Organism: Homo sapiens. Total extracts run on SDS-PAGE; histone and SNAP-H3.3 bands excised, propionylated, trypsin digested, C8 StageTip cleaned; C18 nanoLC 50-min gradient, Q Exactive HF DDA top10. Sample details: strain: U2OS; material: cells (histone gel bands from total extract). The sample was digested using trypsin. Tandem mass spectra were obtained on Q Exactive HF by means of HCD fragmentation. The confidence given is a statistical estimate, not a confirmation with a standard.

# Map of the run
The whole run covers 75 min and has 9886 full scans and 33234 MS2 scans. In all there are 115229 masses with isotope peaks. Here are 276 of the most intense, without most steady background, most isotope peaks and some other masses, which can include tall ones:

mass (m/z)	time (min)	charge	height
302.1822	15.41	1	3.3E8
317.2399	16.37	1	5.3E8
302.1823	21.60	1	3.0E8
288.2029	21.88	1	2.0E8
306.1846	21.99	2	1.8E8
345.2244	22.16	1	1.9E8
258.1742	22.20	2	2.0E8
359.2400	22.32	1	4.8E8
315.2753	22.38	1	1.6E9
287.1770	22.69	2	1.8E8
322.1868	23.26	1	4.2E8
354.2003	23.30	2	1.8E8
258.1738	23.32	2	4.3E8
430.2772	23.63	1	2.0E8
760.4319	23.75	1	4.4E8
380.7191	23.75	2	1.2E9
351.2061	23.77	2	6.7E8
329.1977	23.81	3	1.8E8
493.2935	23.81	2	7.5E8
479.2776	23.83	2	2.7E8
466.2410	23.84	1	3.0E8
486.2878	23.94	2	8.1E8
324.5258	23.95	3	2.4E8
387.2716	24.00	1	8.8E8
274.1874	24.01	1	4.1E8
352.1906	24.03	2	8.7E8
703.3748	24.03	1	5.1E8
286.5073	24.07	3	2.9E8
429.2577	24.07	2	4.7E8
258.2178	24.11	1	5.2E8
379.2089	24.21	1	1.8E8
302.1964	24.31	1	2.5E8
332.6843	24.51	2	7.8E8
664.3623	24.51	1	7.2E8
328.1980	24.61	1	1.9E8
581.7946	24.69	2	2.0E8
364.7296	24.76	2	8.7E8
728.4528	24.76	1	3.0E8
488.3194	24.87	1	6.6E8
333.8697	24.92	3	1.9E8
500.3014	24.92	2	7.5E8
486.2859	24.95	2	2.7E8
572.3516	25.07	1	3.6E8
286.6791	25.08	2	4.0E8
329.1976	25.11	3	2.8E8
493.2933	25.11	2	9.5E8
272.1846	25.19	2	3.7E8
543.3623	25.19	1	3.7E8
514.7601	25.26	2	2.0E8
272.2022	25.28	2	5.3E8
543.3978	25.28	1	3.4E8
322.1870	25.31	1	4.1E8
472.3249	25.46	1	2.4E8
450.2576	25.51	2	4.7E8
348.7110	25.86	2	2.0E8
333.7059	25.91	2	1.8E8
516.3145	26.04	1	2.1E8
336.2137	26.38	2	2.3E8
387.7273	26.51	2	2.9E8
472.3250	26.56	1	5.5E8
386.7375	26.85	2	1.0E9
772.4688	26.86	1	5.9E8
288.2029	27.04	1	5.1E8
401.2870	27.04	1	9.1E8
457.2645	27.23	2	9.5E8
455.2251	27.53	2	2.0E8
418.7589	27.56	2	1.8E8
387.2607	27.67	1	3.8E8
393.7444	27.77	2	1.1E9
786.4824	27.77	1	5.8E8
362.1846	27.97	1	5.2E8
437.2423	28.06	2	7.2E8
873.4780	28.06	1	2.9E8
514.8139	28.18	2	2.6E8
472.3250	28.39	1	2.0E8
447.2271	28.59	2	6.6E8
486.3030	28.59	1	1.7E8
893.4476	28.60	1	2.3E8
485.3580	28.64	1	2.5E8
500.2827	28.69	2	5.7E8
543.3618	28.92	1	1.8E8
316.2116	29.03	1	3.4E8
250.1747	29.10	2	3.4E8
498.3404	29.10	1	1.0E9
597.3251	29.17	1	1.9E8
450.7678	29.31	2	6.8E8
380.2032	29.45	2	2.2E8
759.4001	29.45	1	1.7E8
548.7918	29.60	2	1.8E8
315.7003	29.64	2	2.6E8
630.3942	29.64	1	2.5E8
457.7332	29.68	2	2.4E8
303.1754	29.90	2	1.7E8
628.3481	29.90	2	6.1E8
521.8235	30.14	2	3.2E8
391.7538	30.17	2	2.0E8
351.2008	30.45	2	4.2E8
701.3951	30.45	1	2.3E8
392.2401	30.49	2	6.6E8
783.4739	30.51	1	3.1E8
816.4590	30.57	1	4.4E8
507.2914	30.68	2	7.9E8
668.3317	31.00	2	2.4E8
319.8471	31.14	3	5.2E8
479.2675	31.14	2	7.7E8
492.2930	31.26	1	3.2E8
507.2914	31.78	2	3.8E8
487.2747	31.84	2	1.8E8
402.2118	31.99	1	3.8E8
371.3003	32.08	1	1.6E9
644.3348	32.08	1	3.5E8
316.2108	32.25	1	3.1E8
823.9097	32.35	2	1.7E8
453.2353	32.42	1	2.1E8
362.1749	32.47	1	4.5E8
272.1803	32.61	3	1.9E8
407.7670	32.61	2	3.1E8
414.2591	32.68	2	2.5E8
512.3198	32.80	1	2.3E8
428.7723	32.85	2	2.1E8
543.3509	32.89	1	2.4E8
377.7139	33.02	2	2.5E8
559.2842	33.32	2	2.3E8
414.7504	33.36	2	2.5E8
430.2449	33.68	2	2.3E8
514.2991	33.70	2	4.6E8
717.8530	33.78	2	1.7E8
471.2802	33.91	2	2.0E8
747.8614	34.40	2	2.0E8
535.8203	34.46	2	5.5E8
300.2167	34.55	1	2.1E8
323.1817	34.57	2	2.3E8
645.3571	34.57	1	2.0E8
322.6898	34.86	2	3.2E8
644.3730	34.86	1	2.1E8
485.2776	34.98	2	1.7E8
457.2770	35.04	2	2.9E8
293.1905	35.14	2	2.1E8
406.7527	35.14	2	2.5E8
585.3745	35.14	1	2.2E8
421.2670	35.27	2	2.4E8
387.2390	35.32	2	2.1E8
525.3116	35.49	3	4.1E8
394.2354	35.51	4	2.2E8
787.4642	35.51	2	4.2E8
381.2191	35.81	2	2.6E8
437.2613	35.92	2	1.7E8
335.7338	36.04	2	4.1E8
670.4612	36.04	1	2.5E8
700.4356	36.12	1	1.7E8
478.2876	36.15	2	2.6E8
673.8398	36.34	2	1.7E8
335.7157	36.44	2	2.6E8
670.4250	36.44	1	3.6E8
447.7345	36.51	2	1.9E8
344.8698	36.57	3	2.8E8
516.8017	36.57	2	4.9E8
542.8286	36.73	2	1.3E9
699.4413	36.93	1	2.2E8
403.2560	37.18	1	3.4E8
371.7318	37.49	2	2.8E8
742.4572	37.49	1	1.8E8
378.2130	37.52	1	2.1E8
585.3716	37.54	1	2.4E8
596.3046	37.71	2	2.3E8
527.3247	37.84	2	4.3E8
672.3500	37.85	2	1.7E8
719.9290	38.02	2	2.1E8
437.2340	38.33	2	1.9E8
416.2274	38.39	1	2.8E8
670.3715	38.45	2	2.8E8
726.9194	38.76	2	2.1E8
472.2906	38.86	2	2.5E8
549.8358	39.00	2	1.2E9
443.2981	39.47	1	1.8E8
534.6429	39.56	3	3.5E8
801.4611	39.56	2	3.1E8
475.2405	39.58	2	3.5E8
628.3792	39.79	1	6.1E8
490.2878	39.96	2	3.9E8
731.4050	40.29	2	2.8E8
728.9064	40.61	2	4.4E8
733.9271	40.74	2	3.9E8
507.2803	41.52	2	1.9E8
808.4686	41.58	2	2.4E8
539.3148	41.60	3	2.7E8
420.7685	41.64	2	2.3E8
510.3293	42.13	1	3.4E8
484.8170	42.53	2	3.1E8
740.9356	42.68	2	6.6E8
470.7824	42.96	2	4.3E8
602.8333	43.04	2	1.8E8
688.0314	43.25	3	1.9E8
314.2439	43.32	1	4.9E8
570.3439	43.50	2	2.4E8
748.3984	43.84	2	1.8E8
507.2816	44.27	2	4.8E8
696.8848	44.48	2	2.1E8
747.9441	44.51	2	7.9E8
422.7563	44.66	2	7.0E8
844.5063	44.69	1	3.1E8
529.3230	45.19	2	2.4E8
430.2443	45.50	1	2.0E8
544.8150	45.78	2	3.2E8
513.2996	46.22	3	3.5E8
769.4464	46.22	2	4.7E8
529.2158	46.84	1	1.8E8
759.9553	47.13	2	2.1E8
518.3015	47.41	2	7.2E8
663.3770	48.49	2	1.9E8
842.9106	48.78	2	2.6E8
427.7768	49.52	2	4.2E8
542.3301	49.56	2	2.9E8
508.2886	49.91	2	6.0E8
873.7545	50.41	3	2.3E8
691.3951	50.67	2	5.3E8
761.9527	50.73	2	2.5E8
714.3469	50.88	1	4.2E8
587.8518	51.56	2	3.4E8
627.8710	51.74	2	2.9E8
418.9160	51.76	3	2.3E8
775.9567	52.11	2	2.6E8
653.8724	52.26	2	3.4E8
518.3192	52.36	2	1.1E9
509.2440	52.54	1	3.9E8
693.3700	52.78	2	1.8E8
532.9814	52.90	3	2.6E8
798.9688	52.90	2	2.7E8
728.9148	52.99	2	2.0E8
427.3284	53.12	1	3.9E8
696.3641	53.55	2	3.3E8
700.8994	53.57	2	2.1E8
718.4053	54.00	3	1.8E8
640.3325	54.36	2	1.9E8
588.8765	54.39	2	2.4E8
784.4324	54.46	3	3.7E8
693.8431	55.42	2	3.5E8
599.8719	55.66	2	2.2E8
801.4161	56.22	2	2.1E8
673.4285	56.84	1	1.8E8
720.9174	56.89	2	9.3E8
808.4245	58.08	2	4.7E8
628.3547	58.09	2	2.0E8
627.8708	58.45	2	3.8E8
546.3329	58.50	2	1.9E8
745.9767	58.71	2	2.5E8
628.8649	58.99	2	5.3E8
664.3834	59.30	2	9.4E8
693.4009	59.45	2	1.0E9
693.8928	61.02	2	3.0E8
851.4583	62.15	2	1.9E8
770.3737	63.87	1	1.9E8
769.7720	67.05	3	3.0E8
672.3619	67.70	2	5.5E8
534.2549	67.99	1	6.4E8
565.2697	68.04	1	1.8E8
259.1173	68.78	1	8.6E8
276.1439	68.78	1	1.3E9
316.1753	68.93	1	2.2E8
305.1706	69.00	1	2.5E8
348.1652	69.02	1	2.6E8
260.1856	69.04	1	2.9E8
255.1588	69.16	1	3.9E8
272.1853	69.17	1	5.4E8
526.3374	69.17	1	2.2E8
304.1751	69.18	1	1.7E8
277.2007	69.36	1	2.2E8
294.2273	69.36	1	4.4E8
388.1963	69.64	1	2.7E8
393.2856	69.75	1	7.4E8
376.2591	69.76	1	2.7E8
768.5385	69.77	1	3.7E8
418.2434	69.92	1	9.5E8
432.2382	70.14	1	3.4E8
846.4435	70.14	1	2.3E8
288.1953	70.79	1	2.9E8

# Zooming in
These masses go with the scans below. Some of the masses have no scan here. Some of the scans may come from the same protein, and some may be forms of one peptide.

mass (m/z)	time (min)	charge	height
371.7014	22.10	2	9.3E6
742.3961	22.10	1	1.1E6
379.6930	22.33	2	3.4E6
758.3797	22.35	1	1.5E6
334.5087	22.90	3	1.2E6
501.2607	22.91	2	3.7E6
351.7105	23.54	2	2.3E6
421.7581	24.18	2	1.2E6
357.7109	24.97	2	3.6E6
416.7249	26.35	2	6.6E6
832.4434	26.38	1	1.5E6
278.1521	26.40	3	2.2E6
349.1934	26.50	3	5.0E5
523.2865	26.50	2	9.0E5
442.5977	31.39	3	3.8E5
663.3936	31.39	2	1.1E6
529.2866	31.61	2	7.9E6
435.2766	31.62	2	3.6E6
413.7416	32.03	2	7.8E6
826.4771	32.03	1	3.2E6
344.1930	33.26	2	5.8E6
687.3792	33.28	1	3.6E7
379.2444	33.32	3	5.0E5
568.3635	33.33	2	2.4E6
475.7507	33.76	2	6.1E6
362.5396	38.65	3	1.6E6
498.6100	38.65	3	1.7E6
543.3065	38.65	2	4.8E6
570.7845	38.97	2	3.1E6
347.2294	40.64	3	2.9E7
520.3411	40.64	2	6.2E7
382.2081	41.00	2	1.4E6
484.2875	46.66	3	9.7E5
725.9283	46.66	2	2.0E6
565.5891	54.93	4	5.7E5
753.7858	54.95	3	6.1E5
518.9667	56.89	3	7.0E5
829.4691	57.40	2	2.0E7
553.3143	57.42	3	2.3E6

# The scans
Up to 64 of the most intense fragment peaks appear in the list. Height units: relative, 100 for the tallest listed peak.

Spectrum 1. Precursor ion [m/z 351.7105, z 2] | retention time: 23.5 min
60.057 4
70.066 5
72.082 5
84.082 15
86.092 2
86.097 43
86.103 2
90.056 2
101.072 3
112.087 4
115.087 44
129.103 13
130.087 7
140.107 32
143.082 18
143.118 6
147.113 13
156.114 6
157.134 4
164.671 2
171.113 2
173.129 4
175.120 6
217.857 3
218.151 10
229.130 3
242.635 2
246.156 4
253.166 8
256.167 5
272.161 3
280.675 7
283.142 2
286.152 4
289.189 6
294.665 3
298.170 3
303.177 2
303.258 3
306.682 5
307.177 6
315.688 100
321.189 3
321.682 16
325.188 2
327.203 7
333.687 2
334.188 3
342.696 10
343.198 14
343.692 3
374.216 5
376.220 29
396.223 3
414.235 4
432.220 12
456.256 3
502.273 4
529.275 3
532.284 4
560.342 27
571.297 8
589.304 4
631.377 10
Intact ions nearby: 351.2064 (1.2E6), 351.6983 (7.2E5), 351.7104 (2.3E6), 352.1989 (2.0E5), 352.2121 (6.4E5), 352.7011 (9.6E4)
Peaks accounted for: 147.113: y1 | 218.151: y2 | 289.189: y3 | 376.220: y4 | 560.342: y5 | 280.675: y5²⁺ | 631.377: y6 | 143.082: b2 | 327.203: b3 | 414.235: b4 | 129.103: y1-H2O | 130.087: y1-NH3 | 272.161: y3-NH3 | 396.223: b4-H2O | 115.087: a2 | 343.198: prec-NH3²⁺ | 84.082: K-NH3 immonium
Peptide call: AAK[+56.0262]SAAK (0.90)

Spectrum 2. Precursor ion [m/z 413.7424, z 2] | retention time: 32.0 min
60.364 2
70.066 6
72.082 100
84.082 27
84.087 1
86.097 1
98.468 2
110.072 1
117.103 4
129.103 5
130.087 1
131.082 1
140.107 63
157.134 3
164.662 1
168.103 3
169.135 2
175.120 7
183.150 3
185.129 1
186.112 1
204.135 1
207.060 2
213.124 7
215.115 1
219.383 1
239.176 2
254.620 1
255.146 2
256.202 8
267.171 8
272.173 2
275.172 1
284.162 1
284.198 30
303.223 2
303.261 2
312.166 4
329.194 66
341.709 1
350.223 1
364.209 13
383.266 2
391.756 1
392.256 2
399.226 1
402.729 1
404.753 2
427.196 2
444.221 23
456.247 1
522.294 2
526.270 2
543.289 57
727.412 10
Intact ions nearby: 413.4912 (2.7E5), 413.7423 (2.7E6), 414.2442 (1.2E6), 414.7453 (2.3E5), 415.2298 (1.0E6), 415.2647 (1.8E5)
Peaks accounted for: 175.120: y1 | 272.173: y2 | 329.194: y3 | 444.221: y4 | 543.289: y5 | 727.412: y6 | 364.209: y6²⁺ | 284.198: b2 | 383.266: b3 | 255.146: y2-NH3 | 312.166: y3-NH3 | 427.196: y4-NH3 | 267.171: b2-NH3 | 256.202: a2 | 399.226: internal K[+56.0262]VD | 456.247: internal K[+56.0262]VDG | 70.066: P immonium | 72.082: V immonium
Peptide call: VK[+56.0262]VDGPR (0.90)

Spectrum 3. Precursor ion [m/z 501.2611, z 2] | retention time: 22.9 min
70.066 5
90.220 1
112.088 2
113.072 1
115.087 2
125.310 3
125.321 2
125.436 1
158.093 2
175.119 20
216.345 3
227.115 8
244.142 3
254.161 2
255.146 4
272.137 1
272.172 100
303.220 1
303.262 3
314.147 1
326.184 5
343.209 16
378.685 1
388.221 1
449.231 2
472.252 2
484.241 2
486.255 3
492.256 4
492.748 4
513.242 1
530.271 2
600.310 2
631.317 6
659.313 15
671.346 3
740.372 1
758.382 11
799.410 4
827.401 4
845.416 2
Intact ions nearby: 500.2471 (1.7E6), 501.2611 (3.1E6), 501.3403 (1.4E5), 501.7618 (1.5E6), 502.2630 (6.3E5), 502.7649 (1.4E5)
Peaks accounted for: 175.119: y1 | 343.209: y3 | 472.252: y4 | 600.310: y5 | 671.346: y6 | 758.382: y7 | 244.142: b2 | 530.271: b5 | 659.313: b6 | 378.685: b7²⁺ | 827.401: b8 | 158.093: y1-NH3 | 326.184: y3-NH3 | 740.372: y7-H2O | 449.231: y8-NH3²⁺ | 227.115: b2-NH3 | 314.147: b3-NH3 | 513.242: b5-NH3 | 631.317: a6 | 799.410: a8 | 492.256: prec-H2O²⁺ | 492.748: prec-NH3²⁺ | 70.066: P immonium | 112.088: R-NH3 immonium
Peptide call: SRSAQEPAR (0.99)

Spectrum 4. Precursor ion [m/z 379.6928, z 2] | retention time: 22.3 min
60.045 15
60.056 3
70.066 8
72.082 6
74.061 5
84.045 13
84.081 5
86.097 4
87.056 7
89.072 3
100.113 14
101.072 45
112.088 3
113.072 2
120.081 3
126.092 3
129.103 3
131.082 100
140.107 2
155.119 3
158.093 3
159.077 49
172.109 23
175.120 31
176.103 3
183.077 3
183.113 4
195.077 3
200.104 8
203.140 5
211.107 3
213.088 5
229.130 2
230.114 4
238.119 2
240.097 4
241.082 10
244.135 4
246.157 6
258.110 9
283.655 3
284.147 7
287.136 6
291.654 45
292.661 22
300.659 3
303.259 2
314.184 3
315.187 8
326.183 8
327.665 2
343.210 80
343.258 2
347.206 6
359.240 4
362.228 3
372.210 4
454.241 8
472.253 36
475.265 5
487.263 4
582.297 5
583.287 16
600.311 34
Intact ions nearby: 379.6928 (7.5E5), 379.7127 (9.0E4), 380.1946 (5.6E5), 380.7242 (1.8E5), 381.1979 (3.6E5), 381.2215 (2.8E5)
Against scan 3, the neutral mass is about 243.14 Da lighter. The peaks in common include that scan's y1, y3, y4 and y5. Shifted by that mass: that scan's b5 to 287.136 (b3 here).
Peaks accounted for: 175.120: y1 | 246.157: y2 | 343.210: y3 | 472.253: y4 | 600.311: y5 | 300.659: y5²⁺ | 159.077: b2 | 287.136: b3 | 158.093: y1-NH3 | 229.130: y2-NH3 | 326.183: y3-NH3 | 454.241: y4-H2O | 582.297: y5-H2O | 583.287: y5-NH3 | 291.654: y5-H2O²⁺ | 327.665: y6-NH3²⁺ | 60.045: a1 | 131.082: a2 | 172.109: internal AQ-CO | 200.104: internal AQ | 230.114: internal QE-CO | 240.097: internal QE-H2O | 258.110: internal QE | 70.066: P immonium | 84.045: E-H2O immonium | 101.072: Q immonium | 112.088: R-NH3 immonium
Peptide call: SAQEPAR (0.99)

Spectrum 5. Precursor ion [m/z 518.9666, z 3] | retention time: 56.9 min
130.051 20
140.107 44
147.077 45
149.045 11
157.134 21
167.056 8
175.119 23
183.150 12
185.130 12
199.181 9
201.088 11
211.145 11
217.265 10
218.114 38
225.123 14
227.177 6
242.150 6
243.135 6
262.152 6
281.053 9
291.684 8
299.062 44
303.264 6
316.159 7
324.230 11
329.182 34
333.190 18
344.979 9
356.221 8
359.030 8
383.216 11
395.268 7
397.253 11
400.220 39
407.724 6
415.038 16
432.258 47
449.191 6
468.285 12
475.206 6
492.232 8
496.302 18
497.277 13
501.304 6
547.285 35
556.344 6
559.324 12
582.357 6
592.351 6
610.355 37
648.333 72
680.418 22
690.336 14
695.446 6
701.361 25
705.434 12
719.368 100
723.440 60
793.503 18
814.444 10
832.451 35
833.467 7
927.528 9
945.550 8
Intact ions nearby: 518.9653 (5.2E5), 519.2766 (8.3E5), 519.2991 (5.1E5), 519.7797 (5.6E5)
Peaks accounted for: 175.119: y1 | 262.152: y2 | 333.190: y3 | 432.258: y4 | 547.285: y5 | 648.333: y6 | 719.368: y7 | 832.451: y8 | 945.550: y9 | 329.182: b3 | 400.220: b4 | 497.277: b5 | 610.355: b6 | 723.440: b7 | 316.159: y3-NH3 | 701.361: y7-H2O | 814.444: y8-H2O | 407.724: y8-H2O²⁺ | 927.528: y9-H2O | 592.351: b6-H2O | 705.434: b7-H2O | 496.302: b10-NH3²⁺ | 695.446: a7 | 157.134: internal IA-CO | 183.150: internal PI-CO | 185.130: internal IA | 199.181: internal IL-CO | 211.145: internal PI | 227.177: internal IL | 242.150: internal GK[+56.0262] | 324.230: internal PIL | 395.268: internal APIL
Peptide call: SGK[+56.0262]APILIATDVASR (0.70)

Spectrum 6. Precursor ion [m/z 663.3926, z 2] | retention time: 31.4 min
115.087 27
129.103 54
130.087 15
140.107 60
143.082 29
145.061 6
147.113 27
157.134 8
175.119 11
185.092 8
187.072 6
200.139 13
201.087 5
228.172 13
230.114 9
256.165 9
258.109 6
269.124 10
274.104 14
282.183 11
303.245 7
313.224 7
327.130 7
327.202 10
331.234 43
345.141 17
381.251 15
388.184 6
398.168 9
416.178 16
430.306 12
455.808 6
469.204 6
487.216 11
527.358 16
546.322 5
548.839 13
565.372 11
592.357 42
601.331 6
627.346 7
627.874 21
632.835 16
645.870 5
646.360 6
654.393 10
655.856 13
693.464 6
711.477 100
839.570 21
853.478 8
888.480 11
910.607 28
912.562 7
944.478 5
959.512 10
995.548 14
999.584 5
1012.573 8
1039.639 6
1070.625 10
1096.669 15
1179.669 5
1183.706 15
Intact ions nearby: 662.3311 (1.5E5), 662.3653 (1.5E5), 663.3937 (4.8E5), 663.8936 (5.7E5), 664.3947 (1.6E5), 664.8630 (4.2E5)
Peaks accounted for: 147.113: y1 | 331.234: y2 | 430.306: y3 | 711.477: y5 | 839.570: y6 | 910.607: y7 | 455.808: y7²⁺ | 1096.669: y9 | 548.839: y9²⁺ | 1183.706: y10 | 592.357: y10²⁺ | 627.874: y11²⁺ | 143.082: b2 | 230.114: b3 | 416.178: b5 | 487.216: b6 | 995.548: b10 | 1179.669: b11 | 129.103: y1-H2O | 130.087: y1-NH3 | 313.224: y2-H2O | 269.124: b4-H2O | 398.168: b5-H2O | 469.204: b6-H2O | 115.087: a2 | 388.184: a5 | 654.393: prec-H2O²⁺ | 145.061: internal SG | 187.072: internal GE | 200.139: internal AK | 201.087: internal EA | 258.109: internal GEA | 274.104: internal SGE | 282.183: internal PK[+56.0262] | 345.141: internal ASGE | 381.251: internal PK[+56.0262]V | 565.372: internal PK[+56.0262]VK[+56.0262]
Peptide call: AASGEAKPK[+56.0262]VK[+56.0262]K (0.90)

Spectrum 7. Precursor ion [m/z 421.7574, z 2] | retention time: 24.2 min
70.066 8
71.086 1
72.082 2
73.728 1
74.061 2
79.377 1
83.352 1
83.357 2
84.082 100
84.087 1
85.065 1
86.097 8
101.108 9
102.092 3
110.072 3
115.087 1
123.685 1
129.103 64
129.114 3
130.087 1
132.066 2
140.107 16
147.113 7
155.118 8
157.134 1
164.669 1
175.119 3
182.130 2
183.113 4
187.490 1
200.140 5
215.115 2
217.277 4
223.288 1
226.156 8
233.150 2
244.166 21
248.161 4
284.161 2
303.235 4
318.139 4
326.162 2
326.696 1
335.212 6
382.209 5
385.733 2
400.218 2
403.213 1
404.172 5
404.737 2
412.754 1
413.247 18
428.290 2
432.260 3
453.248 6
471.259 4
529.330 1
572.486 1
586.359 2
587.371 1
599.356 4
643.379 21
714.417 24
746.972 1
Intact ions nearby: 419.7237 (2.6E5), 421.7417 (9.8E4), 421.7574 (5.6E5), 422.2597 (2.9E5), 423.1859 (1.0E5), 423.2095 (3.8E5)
Peaks accounted for: 147.113: y1 | 244.166: y2 | 428.290: y3 | 529.330: y4 | 586.359: y5 | 643.379: y6 | 714.417: y7 | 200.140: b2 | 599.356: b6 | 129.103: y1-H2O | 130.087: y1-NH3 | 226.156: y2-H2O | 182.130: b2-H2O | 183.113: b2-NH3 | 101.108: a1 | 412.754: prec-H2O²⁺ | 413.247: prec-NH3²⁺ | 400.218: internal GGTK[+56.0262] | 70.066: P immonium | 74.061: T immonium | 84.082: K-NH3 immonium
Peptide call: KAGGTK[+56.0262]PK (0.65)

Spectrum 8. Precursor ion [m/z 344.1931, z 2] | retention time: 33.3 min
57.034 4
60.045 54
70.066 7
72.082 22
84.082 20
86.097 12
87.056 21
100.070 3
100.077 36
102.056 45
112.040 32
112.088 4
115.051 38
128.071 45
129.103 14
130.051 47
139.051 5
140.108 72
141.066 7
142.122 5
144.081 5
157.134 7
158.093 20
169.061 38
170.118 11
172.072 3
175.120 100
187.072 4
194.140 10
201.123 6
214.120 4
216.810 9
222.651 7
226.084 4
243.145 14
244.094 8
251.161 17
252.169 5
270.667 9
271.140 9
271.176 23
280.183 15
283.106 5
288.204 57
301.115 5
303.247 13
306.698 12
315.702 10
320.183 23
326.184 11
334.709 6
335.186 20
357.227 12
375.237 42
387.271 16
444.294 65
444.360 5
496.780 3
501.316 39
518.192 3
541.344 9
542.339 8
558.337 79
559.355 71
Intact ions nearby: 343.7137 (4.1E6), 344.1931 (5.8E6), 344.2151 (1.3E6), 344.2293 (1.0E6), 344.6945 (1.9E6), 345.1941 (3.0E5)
Peaks accounted for: 175.120: y1 | 288.204: y2 | 387.271: y3 | 444.294: y4 | 222.651: y4²⁺ | 501.316: y5 | 251.161: y5²⁺ | 558.337: y6 | 130.051: b1 | 187.072: b2 | 244.094: b3 | 301.115: b4 | 158.093: y1-NH3 | 271.176: y2-NH3 | 169.061: b2-H2O | 226.084: b3-H2O | 283.106: b4-H2O | 102.056: a1 | 335.186: prec-H2O²⁺ | 87.056: internal GG-CO | 115.051: internal GG | 172.072: internal GGG | 214.120: internal GGV | 271.140: internal GGGV | 60.045: S immonium | 72.082: V immonium | 86.097: L/I immonium | 112.088: R-NH3 immonium
Peptide call: [+42.0106]-SGGGVIR (0.99)

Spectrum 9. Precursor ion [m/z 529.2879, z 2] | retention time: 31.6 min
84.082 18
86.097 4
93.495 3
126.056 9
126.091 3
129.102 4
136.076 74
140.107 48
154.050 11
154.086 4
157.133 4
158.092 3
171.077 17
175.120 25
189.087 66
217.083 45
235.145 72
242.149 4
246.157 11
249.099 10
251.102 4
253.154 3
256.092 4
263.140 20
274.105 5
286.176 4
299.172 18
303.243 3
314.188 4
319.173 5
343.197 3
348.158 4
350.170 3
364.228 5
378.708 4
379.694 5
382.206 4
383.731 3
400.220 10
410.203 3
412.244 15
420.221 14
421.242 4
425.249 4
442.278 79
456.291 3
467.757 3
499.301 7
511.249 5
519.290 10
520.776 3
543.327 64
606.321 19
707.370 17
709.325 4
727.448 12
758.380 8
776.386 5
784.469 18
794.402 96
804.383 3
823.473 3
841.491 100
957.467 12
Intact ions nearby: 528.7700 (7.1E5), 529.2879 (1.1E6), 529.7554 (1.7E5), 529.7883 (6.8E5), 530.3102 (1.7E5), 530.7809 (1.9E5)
Peaks accounted for: 175.120: y1 | 246.157: y2 | 442.278: y4 | 543.327: y5 | 727.448: y6 | 364.228: y6²⁺ | 784.469: y7 | 841.491: y8 | 217.083: b2 | 274.105: b3 | 158.092: y1-NH3 | 425.249: y4-NH3 | 383.731: y7-H2O²⁺ | 823.473: y8-H2O | 412.244: y8-H2O²⁺ | 256.092: b3-H2O | 794.402: b8-H2O | 189.087: a2 | 520.776: prec-NH3²⁺ | 242.149: internal GK[+56.0262] | 286.176: internal K[+56.0262]T | 299.172: internal GGK[+56.0262] | 343.197: internal GK[+56.0262]T | 400.220: internal GGK[+56.0262]T
Peptide call: SEGGK[+56.0262]TPVAR (0.90)

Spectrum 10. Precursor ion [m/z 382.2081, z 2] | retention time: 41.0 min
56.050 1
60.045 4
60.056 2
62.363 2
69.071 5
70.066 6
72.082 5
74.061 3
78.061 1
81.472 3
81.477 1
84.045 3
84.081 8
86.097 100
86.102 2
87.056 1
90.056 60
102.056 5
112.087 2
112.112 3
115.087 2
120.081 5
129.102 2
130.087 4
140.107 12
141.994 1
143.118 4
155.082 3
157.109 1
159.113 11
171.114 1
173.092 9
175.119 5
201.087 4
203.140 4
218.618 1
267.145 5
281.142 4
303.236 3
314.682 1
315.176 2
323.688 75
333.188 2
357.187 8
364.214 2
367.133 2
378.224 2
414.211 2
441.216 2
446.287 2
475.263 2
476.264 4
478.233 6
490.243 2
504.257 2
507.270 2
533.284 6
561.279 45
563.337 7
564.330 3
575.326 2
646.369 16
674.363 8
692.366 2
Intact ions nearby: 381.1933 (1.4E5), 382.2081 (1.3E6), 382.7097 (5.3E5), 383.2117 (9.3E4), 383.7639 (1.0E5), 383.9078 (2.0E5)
Peaks accounted for: 90.056: y1 | 203.140: y2 | 563.337: y5 | 692.366: y6 | 201.087: b2 | 357.187: b3 | 504.257: b4 | 561.279: b5 | 281.142: b5²⁺ | 674.363: b6 | 173.092: a2 | 476.264: a4 | 533.284: a5 | 646.369: a6 | 143.118: internal GI-CO | 171.114: internal GI | 490.243: internal ERFG | 84.045: E-H2O immonium | 86.097: L/I immonium | 102.056: E immonium | 112.087: R-NH3 immonium | 120.081: F immonium
Peptide call: AERFGIA (0.98)

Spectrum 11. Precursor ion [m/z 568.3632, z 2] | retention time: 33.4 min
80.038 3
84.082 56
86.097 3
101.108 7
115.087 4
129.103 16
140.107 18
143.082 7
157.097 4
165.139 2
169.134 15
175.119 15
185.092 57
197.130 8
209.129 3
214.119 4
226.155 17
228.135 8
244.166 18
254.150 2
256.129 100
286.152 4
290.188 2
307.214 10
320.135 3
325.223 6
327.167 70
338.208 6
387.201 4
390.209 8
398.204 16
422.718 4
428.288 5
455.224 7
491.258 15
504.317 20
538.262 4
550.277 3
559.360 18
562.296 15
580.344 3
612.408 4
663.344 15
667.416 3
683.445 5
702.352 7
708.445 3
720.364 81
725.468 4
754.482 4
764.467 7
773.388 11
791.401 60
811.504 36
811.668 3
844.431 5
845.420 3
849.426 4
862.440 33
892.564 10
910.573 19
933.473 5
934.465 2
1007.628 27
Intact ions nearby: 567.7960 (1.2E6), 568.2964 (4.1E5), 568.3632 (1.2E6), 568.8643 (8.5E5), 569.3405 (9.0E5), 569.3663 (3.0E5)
Peaks accounted for: 244.166: y2 | 428.288: y3 | 612.408: y4 | 683.445: y5 | 754.482: y6 | 811.504: y7 | 910.573: y8 | 1007.628: y9 | 504.317: y9²⁺ | 226.155: b2 | 325.223: b3 | 708.445: b7 | 892.564: b8 | 129.103: y1-H2O | 209.129: b2-NH3 | 307.214: b3-H2O | 254.150: b6-NH3²⁺ | 101.108: a1 | 559.360: prec-H2O²⁺ | 228.135: internal VGA | 580.344: internal PVGAAK[+56.0262] | 84.082: K-NH3 immonium
Peptide call: KPVGAAK[+56.0262]K[+56.0262]PK (0.90)

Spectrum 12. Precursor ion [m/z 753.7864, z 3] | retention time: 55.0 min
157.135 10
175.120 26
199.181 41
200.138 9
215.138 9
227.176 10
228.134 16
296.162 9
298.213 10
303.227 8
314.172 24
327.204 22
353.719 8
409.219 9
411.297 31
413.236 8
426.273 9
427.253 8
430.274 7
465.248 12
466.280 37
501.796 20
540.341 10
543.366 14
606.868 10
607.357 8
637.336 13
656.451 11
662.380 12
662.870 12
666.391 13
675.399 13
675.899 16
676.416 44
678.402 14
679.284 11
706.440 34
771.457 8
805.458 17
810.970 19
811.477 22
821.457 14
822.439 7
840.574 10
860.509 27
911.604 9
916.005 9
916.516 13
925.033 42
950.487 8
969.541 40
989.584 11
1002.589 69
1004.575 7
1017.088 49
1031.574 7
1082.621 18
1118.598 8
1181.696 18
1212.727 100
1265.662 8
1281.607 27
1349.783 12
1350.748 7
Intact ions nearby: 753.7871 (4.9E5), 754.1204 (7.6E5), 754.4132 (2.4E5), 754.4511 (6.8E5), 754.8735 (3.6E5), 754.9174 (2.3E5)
Peaks accounted for: 175.120: y1 | 706.440: y5 | 353.719: y5²⁺ | 1002.589: y8 | 501.796: y8²⁺ | 1212.727: y10 | 606.868: y10²⁺ | 1349.783: y11 | 675.399: y11²⁺ | 810.970: y14²⁺ | 860.509: y15²⁺ | 925.033: y16²⁺ | 1017.088: y17²⁺ | 227.176: b2 | 411.297: b3 | 540.341: b4 | 916.516: y16-NH3²⁺ | 199.181: a2 | 296.162: internal K[+56.0262]E-H2O | 298.213: internal LK[+56.0262] | 314.172: internal K[+56.0262]E | 409.219: internal SALH | 675.899: y11²⁺+i | 811.477: y14²⁺+i
Peptide call: LLK[+56.0262]EVSALHPLPAQPHLK[+56.0262]R (0.90)

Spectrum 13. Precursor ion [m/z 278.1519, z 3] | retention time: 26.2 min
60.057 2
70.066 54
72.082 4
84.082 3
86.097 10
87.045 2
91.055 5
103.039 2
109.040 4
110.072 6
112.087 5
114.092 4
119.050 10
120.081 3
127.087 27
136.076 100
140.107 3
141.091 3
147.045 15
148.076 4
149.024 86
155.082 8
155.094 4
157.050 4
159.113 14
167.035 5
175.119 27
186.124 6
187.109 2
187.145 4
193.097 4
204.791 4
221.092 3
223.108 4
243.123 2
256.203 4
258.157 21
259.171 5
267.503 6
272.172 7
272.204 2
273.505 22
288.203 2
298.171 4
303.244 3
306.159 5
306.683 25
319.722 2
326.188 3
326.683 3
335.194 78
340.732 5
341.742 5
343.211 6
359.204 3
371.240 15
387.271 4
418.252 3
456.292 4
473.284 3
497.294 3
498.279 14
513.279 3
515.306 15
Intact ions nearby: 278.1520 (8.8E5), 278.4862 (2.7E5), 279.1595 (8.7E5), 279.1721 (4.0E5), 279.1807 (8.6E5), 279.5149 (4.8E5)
Peaks accounted for: 175.119: y1 | 418.252: y3 | 515.306: y4 | 258.157: y4²⁺ | 306.683: y5²⁺ | 204.791: y5³⁺ | 335.194: y6²⁺ | 221.092: b2 | 497.294: y4-H2O | 498.279: y4-NH3 | 298.171: y5-NH3²⁺ | 326.188: y6-H2O²⁺ | 326.683: y6-NH3²⁺ | 193.097: a2 | 127.087: internal GP-CO | 155.082: internal GP | 70.066: P immonium | 112.087: R-NH3 immonium | 136.076: Y immonium
Peptide call: YGPPSRR (0.98)

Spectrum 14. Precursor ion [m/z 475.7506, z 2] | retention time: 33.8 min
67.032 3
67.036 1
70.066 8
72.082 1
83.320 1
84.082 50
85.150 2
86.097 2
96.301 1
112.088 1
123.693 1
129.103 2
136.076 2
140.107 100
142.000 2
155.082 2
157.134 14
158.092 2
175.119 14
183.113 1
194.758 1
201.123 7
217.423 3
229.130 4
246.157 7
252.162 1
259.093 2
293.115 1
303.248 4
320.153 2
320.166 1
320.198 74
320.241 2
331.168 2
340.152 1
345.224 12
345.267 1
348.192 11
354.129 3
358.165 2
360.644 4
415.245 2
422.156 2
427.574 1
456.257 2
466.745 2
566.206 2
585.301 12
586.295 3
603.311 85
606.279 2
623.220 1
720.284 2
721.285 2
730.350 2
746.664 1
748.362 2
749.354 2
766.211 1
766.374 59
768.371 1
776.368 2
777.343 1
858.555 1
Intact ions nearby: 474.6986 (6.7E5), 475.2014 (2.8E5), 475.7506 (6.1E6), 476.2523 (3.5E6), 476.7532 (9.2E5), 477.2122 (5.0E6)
Peaks accounted for: 175.119: y1 | 246.157: y2 | 345.224: y3 | 603.311: y5 | 766.374: y6 | 348.192: b2 | 606.279: b4 | 158.092: y1-NH3 | 229.130: y2-NH3 | 456.257: y4-H2O | 585.301: y5-H2O | 748.362: y6-H2O | 749.354: y6-NH3 | 331.168: b2-NH3 | 157.134: a1 | 320.198: a2 | 466.745: prec-H2O²⁺ | 259.093: internal EE | 293.115: internal YE | 340.152: internal EEV-H2O | 358.165: internal EEV | 422.156: internal YEE | 72.082: V immonium | 112.088: R-NH3 immonium | 136.076: Y immonium
Peptide call: K[+56.0262]YEEVAR (0.90)

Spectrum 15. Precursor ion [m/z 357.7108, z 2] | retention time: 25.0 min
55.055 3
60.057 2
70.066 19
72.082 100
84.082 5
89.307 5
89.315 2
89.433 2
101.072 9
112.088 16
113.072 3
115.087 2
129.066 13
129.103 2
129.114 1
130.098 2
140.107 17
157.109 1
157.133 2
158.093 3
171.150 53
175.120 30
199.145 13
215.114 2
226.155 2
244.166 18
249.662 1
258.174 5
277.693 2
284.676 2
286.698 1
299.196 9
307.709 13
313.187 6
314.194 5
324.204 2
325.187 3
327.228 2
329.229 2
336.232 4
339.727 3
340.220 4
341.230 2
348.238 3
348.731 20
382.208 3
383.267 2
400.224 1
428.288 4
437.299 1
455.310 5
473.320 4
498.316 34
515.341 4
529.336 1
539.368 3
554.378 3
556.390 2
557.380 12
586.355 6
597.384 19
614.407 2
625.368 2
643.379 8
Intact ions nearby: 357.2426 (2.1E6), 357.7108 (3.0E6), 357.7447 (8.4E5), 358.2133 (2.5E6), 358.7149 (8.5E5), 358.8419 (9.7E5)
Peaks accounted for: 244.166: y2 | 428.288: y3 | 529.336: y4 | 586.355: y5 | 643.379: y6 | 129.066: b2 | 129.103: y1-H2O | 226.155: y2-H2O | 284.676: y5-H2O²⁺ | 625.368: y6-H2O | 313.187: y6-H2O²⁺ | 101.072: a2 | 158.093: a3 | 70.066: P immonium | 84.082: K-NH3 immonium
Peptide call: AGGTK[+56.0262]PK (0.75)

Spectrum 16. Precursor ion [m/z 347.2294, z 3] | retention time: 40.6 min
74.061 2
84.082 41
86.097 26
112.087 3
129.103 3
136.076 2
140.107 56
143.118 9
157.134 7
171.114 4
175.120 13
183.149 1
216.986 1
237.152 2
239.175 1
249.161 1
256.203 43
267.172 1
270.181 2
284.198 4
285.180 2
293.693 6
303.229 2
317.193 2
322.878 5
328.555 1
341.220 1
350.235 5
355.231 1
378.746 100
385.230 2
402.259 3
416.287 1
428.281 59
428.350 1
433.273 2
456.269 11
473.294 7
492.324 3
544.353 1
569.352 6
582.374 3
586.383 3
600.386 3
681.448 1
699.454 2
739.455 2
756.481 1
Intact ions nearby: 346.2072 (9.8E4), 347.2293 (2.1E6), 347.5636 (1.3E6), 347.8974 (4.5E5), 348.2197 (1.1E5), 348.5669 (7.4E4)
Peaks accounted for: 175.120: y1 | 402.259: y3 | 473.294: y4 | 237.152: y4²⁺ | 586.383: y5 | 293.693: y5²⁺ | 699.454: y6 | 350.235: y6²⁺ | 756.481: y7 | 378.746: y7²⁺ | 428.281: y8²⁺ | 284.198: b2 | 341.220: b3 | 171.114: b3²⁺ | 355.231: b7²⁺ | 385.230: y3-NH3 | 456.269: y4-NH3 | 569.352: y5-NH3 | 285.180: y5-NH3²⁺ | 739.455: y7-NH3 | 267.172: b2-NH3 | 157.134: a1 | 256.203: a2 | 270.181: internal VGL | 86.097: L/I immonium | 112.087: R-NH3 immonium
Peptide call: K[+56.0262]VGLIAARR (0.85)

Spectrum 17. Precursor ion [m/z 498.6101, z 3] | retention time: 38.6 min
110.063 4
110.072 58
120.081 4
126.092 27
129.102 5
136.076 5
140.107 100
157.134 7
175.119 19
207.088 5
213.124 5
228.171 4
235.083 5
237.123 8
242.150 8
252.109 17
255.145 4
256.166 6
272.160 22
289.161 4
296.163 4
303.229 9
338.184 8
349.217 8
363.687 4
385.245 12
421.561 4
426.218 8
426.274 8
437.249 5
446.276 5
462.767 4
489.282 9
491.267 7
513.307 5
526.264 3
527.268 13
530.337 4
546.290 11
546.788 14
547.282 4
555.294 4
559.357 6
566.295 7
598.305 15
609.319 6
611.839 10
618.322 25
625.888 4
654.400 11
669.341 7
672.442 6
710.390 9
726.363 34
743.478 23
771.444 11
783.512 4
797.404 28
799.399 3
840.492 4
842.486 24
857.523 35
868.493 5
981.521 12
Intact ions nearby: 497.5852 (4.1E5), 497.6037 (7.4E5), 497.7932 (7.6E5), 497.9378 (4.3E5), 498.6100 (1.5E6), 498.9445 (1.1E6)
Peaks accounted for: 175.119: y1 | 289.161: y2 | 426.218: y3 | 527.268: y4 | 598.305: y5 | 669.341: y6 | 726.363: y7 | 363.687: y7²⁺ | 797.404: y8 | 981.521: y9 | 491.267: y9²⁺ | 555.294: y10²⁺ | 611.839: y11²⁺ | 272.160: b2 | 385.245: b3 | 513.307: b4 | 349.217: b5²⁺ | 546.290: y10-H2O²⁺ | 546.788: y10-NH3²⁺ | 426.274: internal K[+56.0262]LQ | 110.072: H immonium
Peptide call: SK[+56.0262]LQK[+56.0262]AGAATHNR (0.90)

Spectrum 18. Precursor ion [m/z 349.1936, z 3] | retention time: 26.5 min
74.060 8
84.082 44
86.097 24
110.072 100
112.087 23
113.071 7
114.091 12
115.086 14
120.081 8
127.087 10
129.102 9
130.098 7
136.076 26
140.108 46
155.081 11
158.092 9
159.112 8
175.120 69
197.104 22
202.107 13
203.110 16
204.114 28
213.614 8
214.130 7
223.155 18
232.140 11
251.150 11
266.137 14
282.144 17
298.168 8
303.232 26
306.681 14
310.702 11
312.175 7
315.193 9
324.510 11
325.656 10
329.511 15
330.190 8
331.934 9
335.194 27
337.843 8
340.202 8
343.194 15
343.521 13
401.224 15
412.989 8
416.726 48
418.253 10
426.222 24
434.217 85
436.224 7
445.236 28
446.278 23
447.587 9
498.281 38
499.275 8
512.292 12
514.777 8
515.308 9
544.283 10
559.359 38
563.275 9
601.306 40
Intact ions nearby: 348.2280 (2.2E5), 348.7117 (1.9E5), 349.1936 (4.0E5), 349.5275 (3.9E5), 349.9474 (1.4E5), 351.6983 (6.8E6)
Against scan 13, this peptide measures about 213.13 Da heavier. Recurring here: that scan's y1, y3, y4, y5²⁺ and y6²⁺. Moved by the same mass: that scan's b2 to 434.217 (b4 here).
Peaks accounted for: 175.120: y1 | 418.253: y3 | 515.308: y4 | 306.681: y5²⁺ | 335.194: y6²⁺ | 416.726: y7²⁺ | 214.130: b2 | 434.217: b4 | 266.137: b5²⁺ | 436.224: b8²⁺ | 158.092: y1-NH3 | 401.224: y3-NH3 | 498.281: y4-NH3 | 298.168: y5-NH3²⁺ | 197.104: b2-NH3 | 343.194: prec-H2O³⁺ | 343.521: prec-NH3³⁺ | 282.144: internal PPS | 112.087: R-NH3 immonium | 136.076: Y immonium
Peptide call: GRYGPPSRR (0.99)

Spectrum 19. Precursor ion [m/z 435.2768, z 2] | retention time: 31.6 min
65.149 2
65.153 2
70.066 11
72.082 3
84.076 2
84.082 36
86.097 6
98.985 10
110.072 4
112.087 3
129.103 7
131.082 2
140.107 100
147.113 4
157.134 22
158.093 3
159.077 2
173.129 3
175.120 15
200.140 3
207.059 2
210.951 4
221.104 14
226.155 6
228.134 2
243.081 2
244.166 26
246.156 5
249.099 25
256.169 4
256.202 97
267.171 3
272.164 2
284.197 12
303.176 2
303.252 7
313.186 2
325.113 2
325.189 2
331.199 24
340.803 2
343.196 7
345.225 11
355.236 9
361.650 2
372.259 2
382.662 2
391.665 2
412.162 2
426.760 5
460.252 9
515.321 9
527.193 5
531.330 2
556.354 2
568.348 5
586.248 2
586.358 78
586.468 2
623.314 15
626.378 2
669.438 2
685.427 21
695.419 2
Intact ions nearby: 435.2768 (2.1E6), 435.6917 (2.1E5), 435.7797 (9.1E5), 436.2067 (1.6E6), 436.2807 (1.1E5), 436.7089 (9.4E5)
Peaks accounted for: 147.113: y1 | 244.166: y2 | 331.199: y3 | 515.321: y4 | 586.358: y5 | 685.427: y6 | 284.197: b2 | 355.236: b3 | 129.103: y1-H2O | 226.155: y2-H2O | 313.186: y3-H2O | 568.348: y5-H2O | 267.171: b2-NH3 | 157.134: a1 | 256.202: a2 | 426.760: prec-NH3²⁺ | 325.189: internal AK[+56.0262]S-H2O | 343.196: internal AK[+56.0262]S | 70.066: P immonium | 72.082: V immonium | 84.082: K-NH3 immonium
Peptide call: K[+56.0262]VAK[+56.0262]SPK (0.90)

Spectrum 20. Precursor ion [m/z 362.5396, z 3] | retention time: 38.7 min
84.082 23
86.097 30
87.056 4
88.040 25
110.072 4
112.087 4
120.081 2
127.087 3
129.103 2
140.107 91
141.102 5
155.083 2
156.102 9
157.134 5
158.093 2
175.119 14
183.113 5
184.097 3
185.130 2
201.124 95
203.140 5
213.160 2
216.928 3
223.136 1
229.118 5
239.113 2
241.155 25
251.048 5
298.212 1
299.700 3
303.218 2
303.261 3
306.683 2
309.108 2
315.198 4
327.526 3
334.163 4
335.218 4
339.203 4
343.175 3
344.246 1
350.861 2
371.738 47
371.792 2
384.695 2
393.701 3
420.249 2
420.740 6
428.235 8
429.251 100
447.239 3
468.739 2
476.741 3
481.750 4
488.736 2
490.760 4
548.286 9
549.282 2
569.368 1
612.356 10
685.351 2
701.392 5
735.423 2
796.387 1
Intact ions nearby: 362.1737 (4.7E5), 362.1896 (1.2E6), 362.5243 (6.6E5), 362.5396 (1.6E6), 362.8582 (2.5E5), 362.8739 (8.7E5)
Peaks accounted for: 175.119: y1 | 223.136: y3²⁺ | 315.198: y4²⁺ | 371.738: y5²⁺ | 429.251: y6²⁺ | 229.118: b2 | 158.093: y1-NH3 | 428.235: y3-NH3 | 612.356: y4-NH3 | 306.683: y4-NH3²⁺ | 420.249: y6-H2O²⁺ | 420.740: y6-NH3²⁺ | 88.040: a1 | 201.124: a2 | 298.212: internal LK[+56.0262] | 86.097: L/I immonium | 87.056: N immonium | 112.087: R-NH3 immonium
Peptide call: DIDLK[+56.0262]NRR (0.90)

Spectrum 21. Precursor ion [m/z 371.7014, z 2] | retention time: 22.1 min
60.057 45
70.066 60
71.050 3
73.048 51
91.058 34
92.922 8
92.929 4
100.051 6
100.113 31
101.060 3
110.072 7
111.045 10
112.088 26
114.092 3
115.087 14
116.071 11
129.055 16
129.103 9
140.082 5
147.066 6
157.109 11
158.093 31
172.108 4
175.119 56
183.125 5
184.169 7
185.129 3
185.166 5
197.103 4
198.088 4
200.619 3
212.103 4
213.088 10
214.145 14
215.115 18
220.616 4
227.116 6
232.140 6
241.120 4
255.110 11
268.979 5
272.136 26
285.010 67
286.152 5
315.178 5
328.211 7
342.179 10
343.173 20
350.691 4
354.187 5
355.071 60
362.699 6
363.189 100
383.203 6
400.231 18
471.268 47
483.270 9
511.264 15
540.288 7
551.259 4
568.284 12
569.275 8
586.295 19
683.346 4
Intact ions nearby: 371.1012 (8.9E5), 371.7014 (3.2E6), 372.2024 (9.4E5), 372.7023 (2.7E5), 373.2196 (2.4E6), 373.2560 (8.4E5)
Peaks accounted for: 175.119: y1 | 232.140: y2 | 400.231: y4 | 200.619: y4²⁺ | 471.268: y5 | 586.295: y6 | 272.136: b2 | 343.173: b3 | 220.616: b4²⁺ | 511.264: b5 | 568.284: b6 | 157.109: y1-H2O | 158.093: y1-NH3 | 215.115: y2-NH3 | 286.152: y3-NH3 | 383.203: y4-NH3 | 255.110: b2-NH3 | 212.103: b4-NH3²⁺ | 551.259: b6-NH3 | 315.178: a3 | 483.270: a5 | 540.288: a6 | 362.699: prec-H2O²⁺ | 363.189: prec-NH3²⁺ | 70.066: P immonium | 112.088: R-NH3 immonium
Peptide call: RDAPAGR (0.99)

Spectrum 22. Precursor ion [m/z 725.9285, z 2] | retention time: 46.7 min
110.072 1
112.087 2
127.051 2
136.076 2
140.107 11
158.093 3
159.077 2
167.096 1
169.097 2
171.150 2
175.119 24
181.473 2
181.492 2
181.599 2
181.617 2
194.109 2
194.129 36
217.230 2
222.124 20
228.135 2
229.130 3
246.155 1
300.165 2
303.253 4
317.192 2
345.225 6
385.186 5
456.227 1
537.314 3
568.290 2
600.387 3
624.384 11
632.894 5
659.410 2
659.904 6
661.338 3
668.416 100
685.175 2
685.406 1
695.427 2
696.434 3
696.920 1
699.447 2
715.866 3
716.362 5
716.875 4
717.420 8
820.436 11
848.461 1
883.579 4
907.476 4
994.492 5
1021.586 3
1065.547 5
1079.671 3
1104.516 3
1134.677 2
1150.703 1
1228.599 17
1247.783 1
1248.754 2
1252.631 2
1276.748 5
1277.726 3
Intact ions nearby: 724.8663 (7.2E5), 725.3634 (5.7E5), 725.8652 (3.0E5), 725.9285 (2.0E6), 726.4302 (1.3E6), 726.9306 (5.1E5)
Peaks accounted for: 175.119: y1 | 246.155: y2 | 317.192: y3 | 600.387: y6 | 699.447: y7 | 883.579: y8 | 632.894: y12²⁺ | 668.416: y13²⁺ | 568.290: b6 | 1021.586: b10 | 1134.677: b11 | 1276.748: b13 | 158.093: y1-NH3 | 229.130: y2-NH3 | 300.165: y3-NH3 | 1079.671: y10-NH3 | 1150.703: y11-NH3 | 1247.783: y12-NH3 | 624.384: y12-NH3²⁺ | 659.904: y13-NH3²⁺ | 159.077: a2 | 1248.754: a13 | 717.420: prec-NH3²⁺ | 169.097: internal AP | 112.087: R-NH3 immonium
Peptide call: DAPAGRK[+56.0262]VGLIAAR (0.90)

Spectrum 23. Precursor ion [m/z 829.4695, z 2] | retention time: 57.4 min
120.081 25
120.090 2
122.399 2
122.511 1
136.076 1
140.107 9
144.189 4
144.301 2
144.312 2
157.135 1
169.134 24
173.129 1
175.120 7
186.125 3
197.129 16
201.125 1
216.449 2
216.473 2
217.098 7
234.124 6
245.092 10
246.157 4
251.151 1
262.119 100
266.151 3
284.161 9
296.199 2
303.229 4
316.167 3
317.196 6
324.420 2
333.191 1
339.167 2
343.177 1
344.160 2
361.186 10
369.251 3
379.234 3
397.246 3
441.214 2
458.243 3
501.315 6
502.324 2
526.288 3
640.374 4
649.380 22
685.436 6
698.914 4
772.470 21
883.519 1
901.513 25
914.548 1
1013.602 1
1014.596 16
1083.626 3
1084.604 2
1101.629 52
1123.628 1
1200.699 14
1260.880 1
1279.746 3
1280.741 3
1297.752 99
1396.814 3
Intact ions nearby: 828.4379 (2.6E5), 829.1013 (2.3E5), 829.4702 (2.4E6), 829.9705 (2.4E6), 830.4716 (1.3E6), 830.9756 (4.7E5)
Peaks accounted for: 175.120: y1 | 246.157: y2 | 317.196: y3 | 501.315: y4 | 685.436: y5 | 772.470: y6 | 901.513: y7 | 1014.596: y8 | 1101.629: y9 | 1200.699: y10 | 1297.752: y11 | 649.380: y11²⁺ | 1396.814: y12 | 698.914: y12²⁺ | 262.119: b2 | 361.186: b3 | 458.243: b4 | 1083.626: y9-H2O | 1084.604: y9-NH3 | 1279.746: y11-H2O | 640.374: y11-H2O²⁺ | 245.092: b2-NH3 | 343.177: b3-H2O | 344.160: b3-NH3 | 441.214: b4-NH3 | 234.124: a2 | 333.191: a3 | 169.134: internal VP-CO | 173.129: internal SL-CO | 197.129: internal VP | 201.125: internal SL | 266.151: internal PVS-H2O | 284.161: internal PVS | 296.199: internal VPV | 369.251: internal K[+56.0262]K[+56.0262] | 397.246: internal PVSL | 526.288: internal PVSLE | 120.081: F immonium | 1280.741: y11-H2O+i
Peptide call: FNVPVSLESK[+56.0262]K[+56.0262]AAR (0.90)

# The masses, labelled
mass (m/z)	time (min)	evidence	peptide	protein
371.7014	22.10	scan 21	RDAPAGR	RPL8
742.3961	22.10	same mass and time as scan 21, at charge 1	RDAPAGR	RPL8
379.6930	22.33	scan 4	SAQEPAR	DNAJB1
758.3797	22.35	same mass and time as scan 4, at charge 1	SAQEPAR	DNAJB1
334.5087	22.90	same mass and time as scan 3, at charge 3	SRSAQEPAR	DNAJB1
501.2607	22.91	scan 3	SRSAQEPAR	DNAJB1
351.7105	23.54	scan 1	AAK[+56.0262]SAAK	H1-2 (or a close relative)
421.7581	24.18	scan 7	KAGGTK[+56.0262]PK (uncertain)	H1-2, if the peptide is right
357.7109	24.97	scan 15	AGGTK[+56.0262]PK (uncertain)	H1-2, if the peptide is right
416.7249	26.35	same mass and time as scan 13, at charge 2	YGPPSRR	SRSF1
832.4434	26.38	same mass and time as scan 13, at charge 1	YGPPSRR	SRSF1
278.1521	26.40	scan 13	YGPPSRR	SRSF1
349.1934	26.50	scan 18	GRYGPPSRR	SRSF1
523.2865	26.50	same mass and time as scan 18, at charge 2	GRYGPPSRR	SRSF1
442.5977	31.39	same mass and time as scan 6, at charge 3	AASGEAKPK[+56.0262]VK[+56.0262]K	H1-2
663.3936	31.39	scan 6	AASGEAKPK[+56.0262]VK[+56.0262]K	H1-2
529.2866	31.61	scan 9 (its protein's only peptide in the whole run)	SEGGK[+56.0262]TPVAR	IKBIP (rests on one peptide)
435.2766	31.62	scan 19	K[+56.0262]VAK[+56.0262]SPK	H1-2 (or a close relative)
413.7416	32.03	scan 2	VK[+56.0262]VDGPR	SRSF1
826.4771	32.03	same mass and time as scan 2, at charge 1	VK[+56.0262]VDGPR	SRSF1
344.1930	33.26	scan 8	[+42.0106]-SGGGVIR	SRSF1 (or a close relative)
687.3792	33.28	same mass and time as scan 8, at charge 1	[+42.0106]-SGGGVIR	SRSF1 (or a close relative)
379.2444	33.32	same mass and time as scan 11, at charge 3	KPVGAAK[+56.0262]K[+56.0262]PK	H1-2
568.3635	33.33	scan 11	KPVGAAK[+56.0262]K[+56.0262]PK	H1-2
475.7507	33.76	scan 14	K[+56.0262]YEEVAR	TPM1 (or a close relative)
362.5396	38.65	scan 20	DIDLK[+56.0262]NRR	SRSF1
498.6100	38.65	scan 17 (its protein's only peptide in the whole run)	SK[+56.0262]LQK[+56.0262]AGAATHNR	PHC2 (rests on one peptide)
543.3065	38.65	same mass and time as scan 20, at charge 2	DIDLK[+56.0262]NRR	SRSF1
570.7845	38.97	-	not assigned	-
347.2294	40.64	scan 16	K[+56.0262]VGLIAARR	RPL8
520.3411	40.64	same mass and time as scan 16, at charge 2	K[+56.0262]VGLIAARR	RPL8
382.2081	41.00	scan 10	AERFGIA	SARNP
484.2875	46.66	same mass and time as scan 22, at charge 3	DAPAGRK[+56.0262]VGLIAAR	RPL8
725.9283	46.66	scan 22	DAPAGRK[+56.0262]VGLIAAR	RPL8
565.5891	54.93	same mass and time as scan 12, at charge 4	LLK[+56.0262]EVSALHPLPAQPHLK[+56.0262]R	ADAT3
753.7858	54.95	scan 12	LLK[+56.0262]EVSALHPLPAQPHLK[+56.0262]R	ADAT3
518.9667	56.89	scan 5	SGK[+56.0262]APILIATDVASR (uncertain)	DDX17, if the peptide is right
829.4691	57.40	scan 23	FNVPVSLESK[+56.0262]K[+56.0262]AAR	SARNP
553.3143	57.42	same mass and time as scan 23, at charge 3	FNVPVSLESK[+56.0262]K[+56.0262]AAR	SARNP

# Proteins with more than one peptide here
- Scans 1, 6, 11 and 19: 4 peptides of Histone H1.2 (H1-2, P16403). These scans cover residues 111-122, 130-139, 169-175 and 185-191 of its 213 residues. 2 of the peptides could also come from a close relative. Scans 7 and 15 may belong here too.
- Scans 2, 8, 13, 18 and 20: 5 peptides of Serine/arginine-rich splicing factor 1 (SRSF1, Q07955). These scans cover residues 2-8, 44-51, 110-118 and 192-198 of its 248 residues. 1 of the peptides could also come from a close relative.
- Scans 3 and 4: 2 peptides of DnaJ homolog subfamily B member 1 (DNAJB1, P25685). These scans cover residues 149-157 of its 340 residues.
- Scans 10 and 23: 2 peptides of SAP domain-containing ribonucleoprotein (SARNP, P82979). These scans cover residues 110-123 and 204-210 of its 210 residues.
- Scans 16, 21 and 22: 3 peptides of Large ribosomal subunit protein uL2 (RPL8, P62917). These scans cover residues 227-242 of its 257 residues.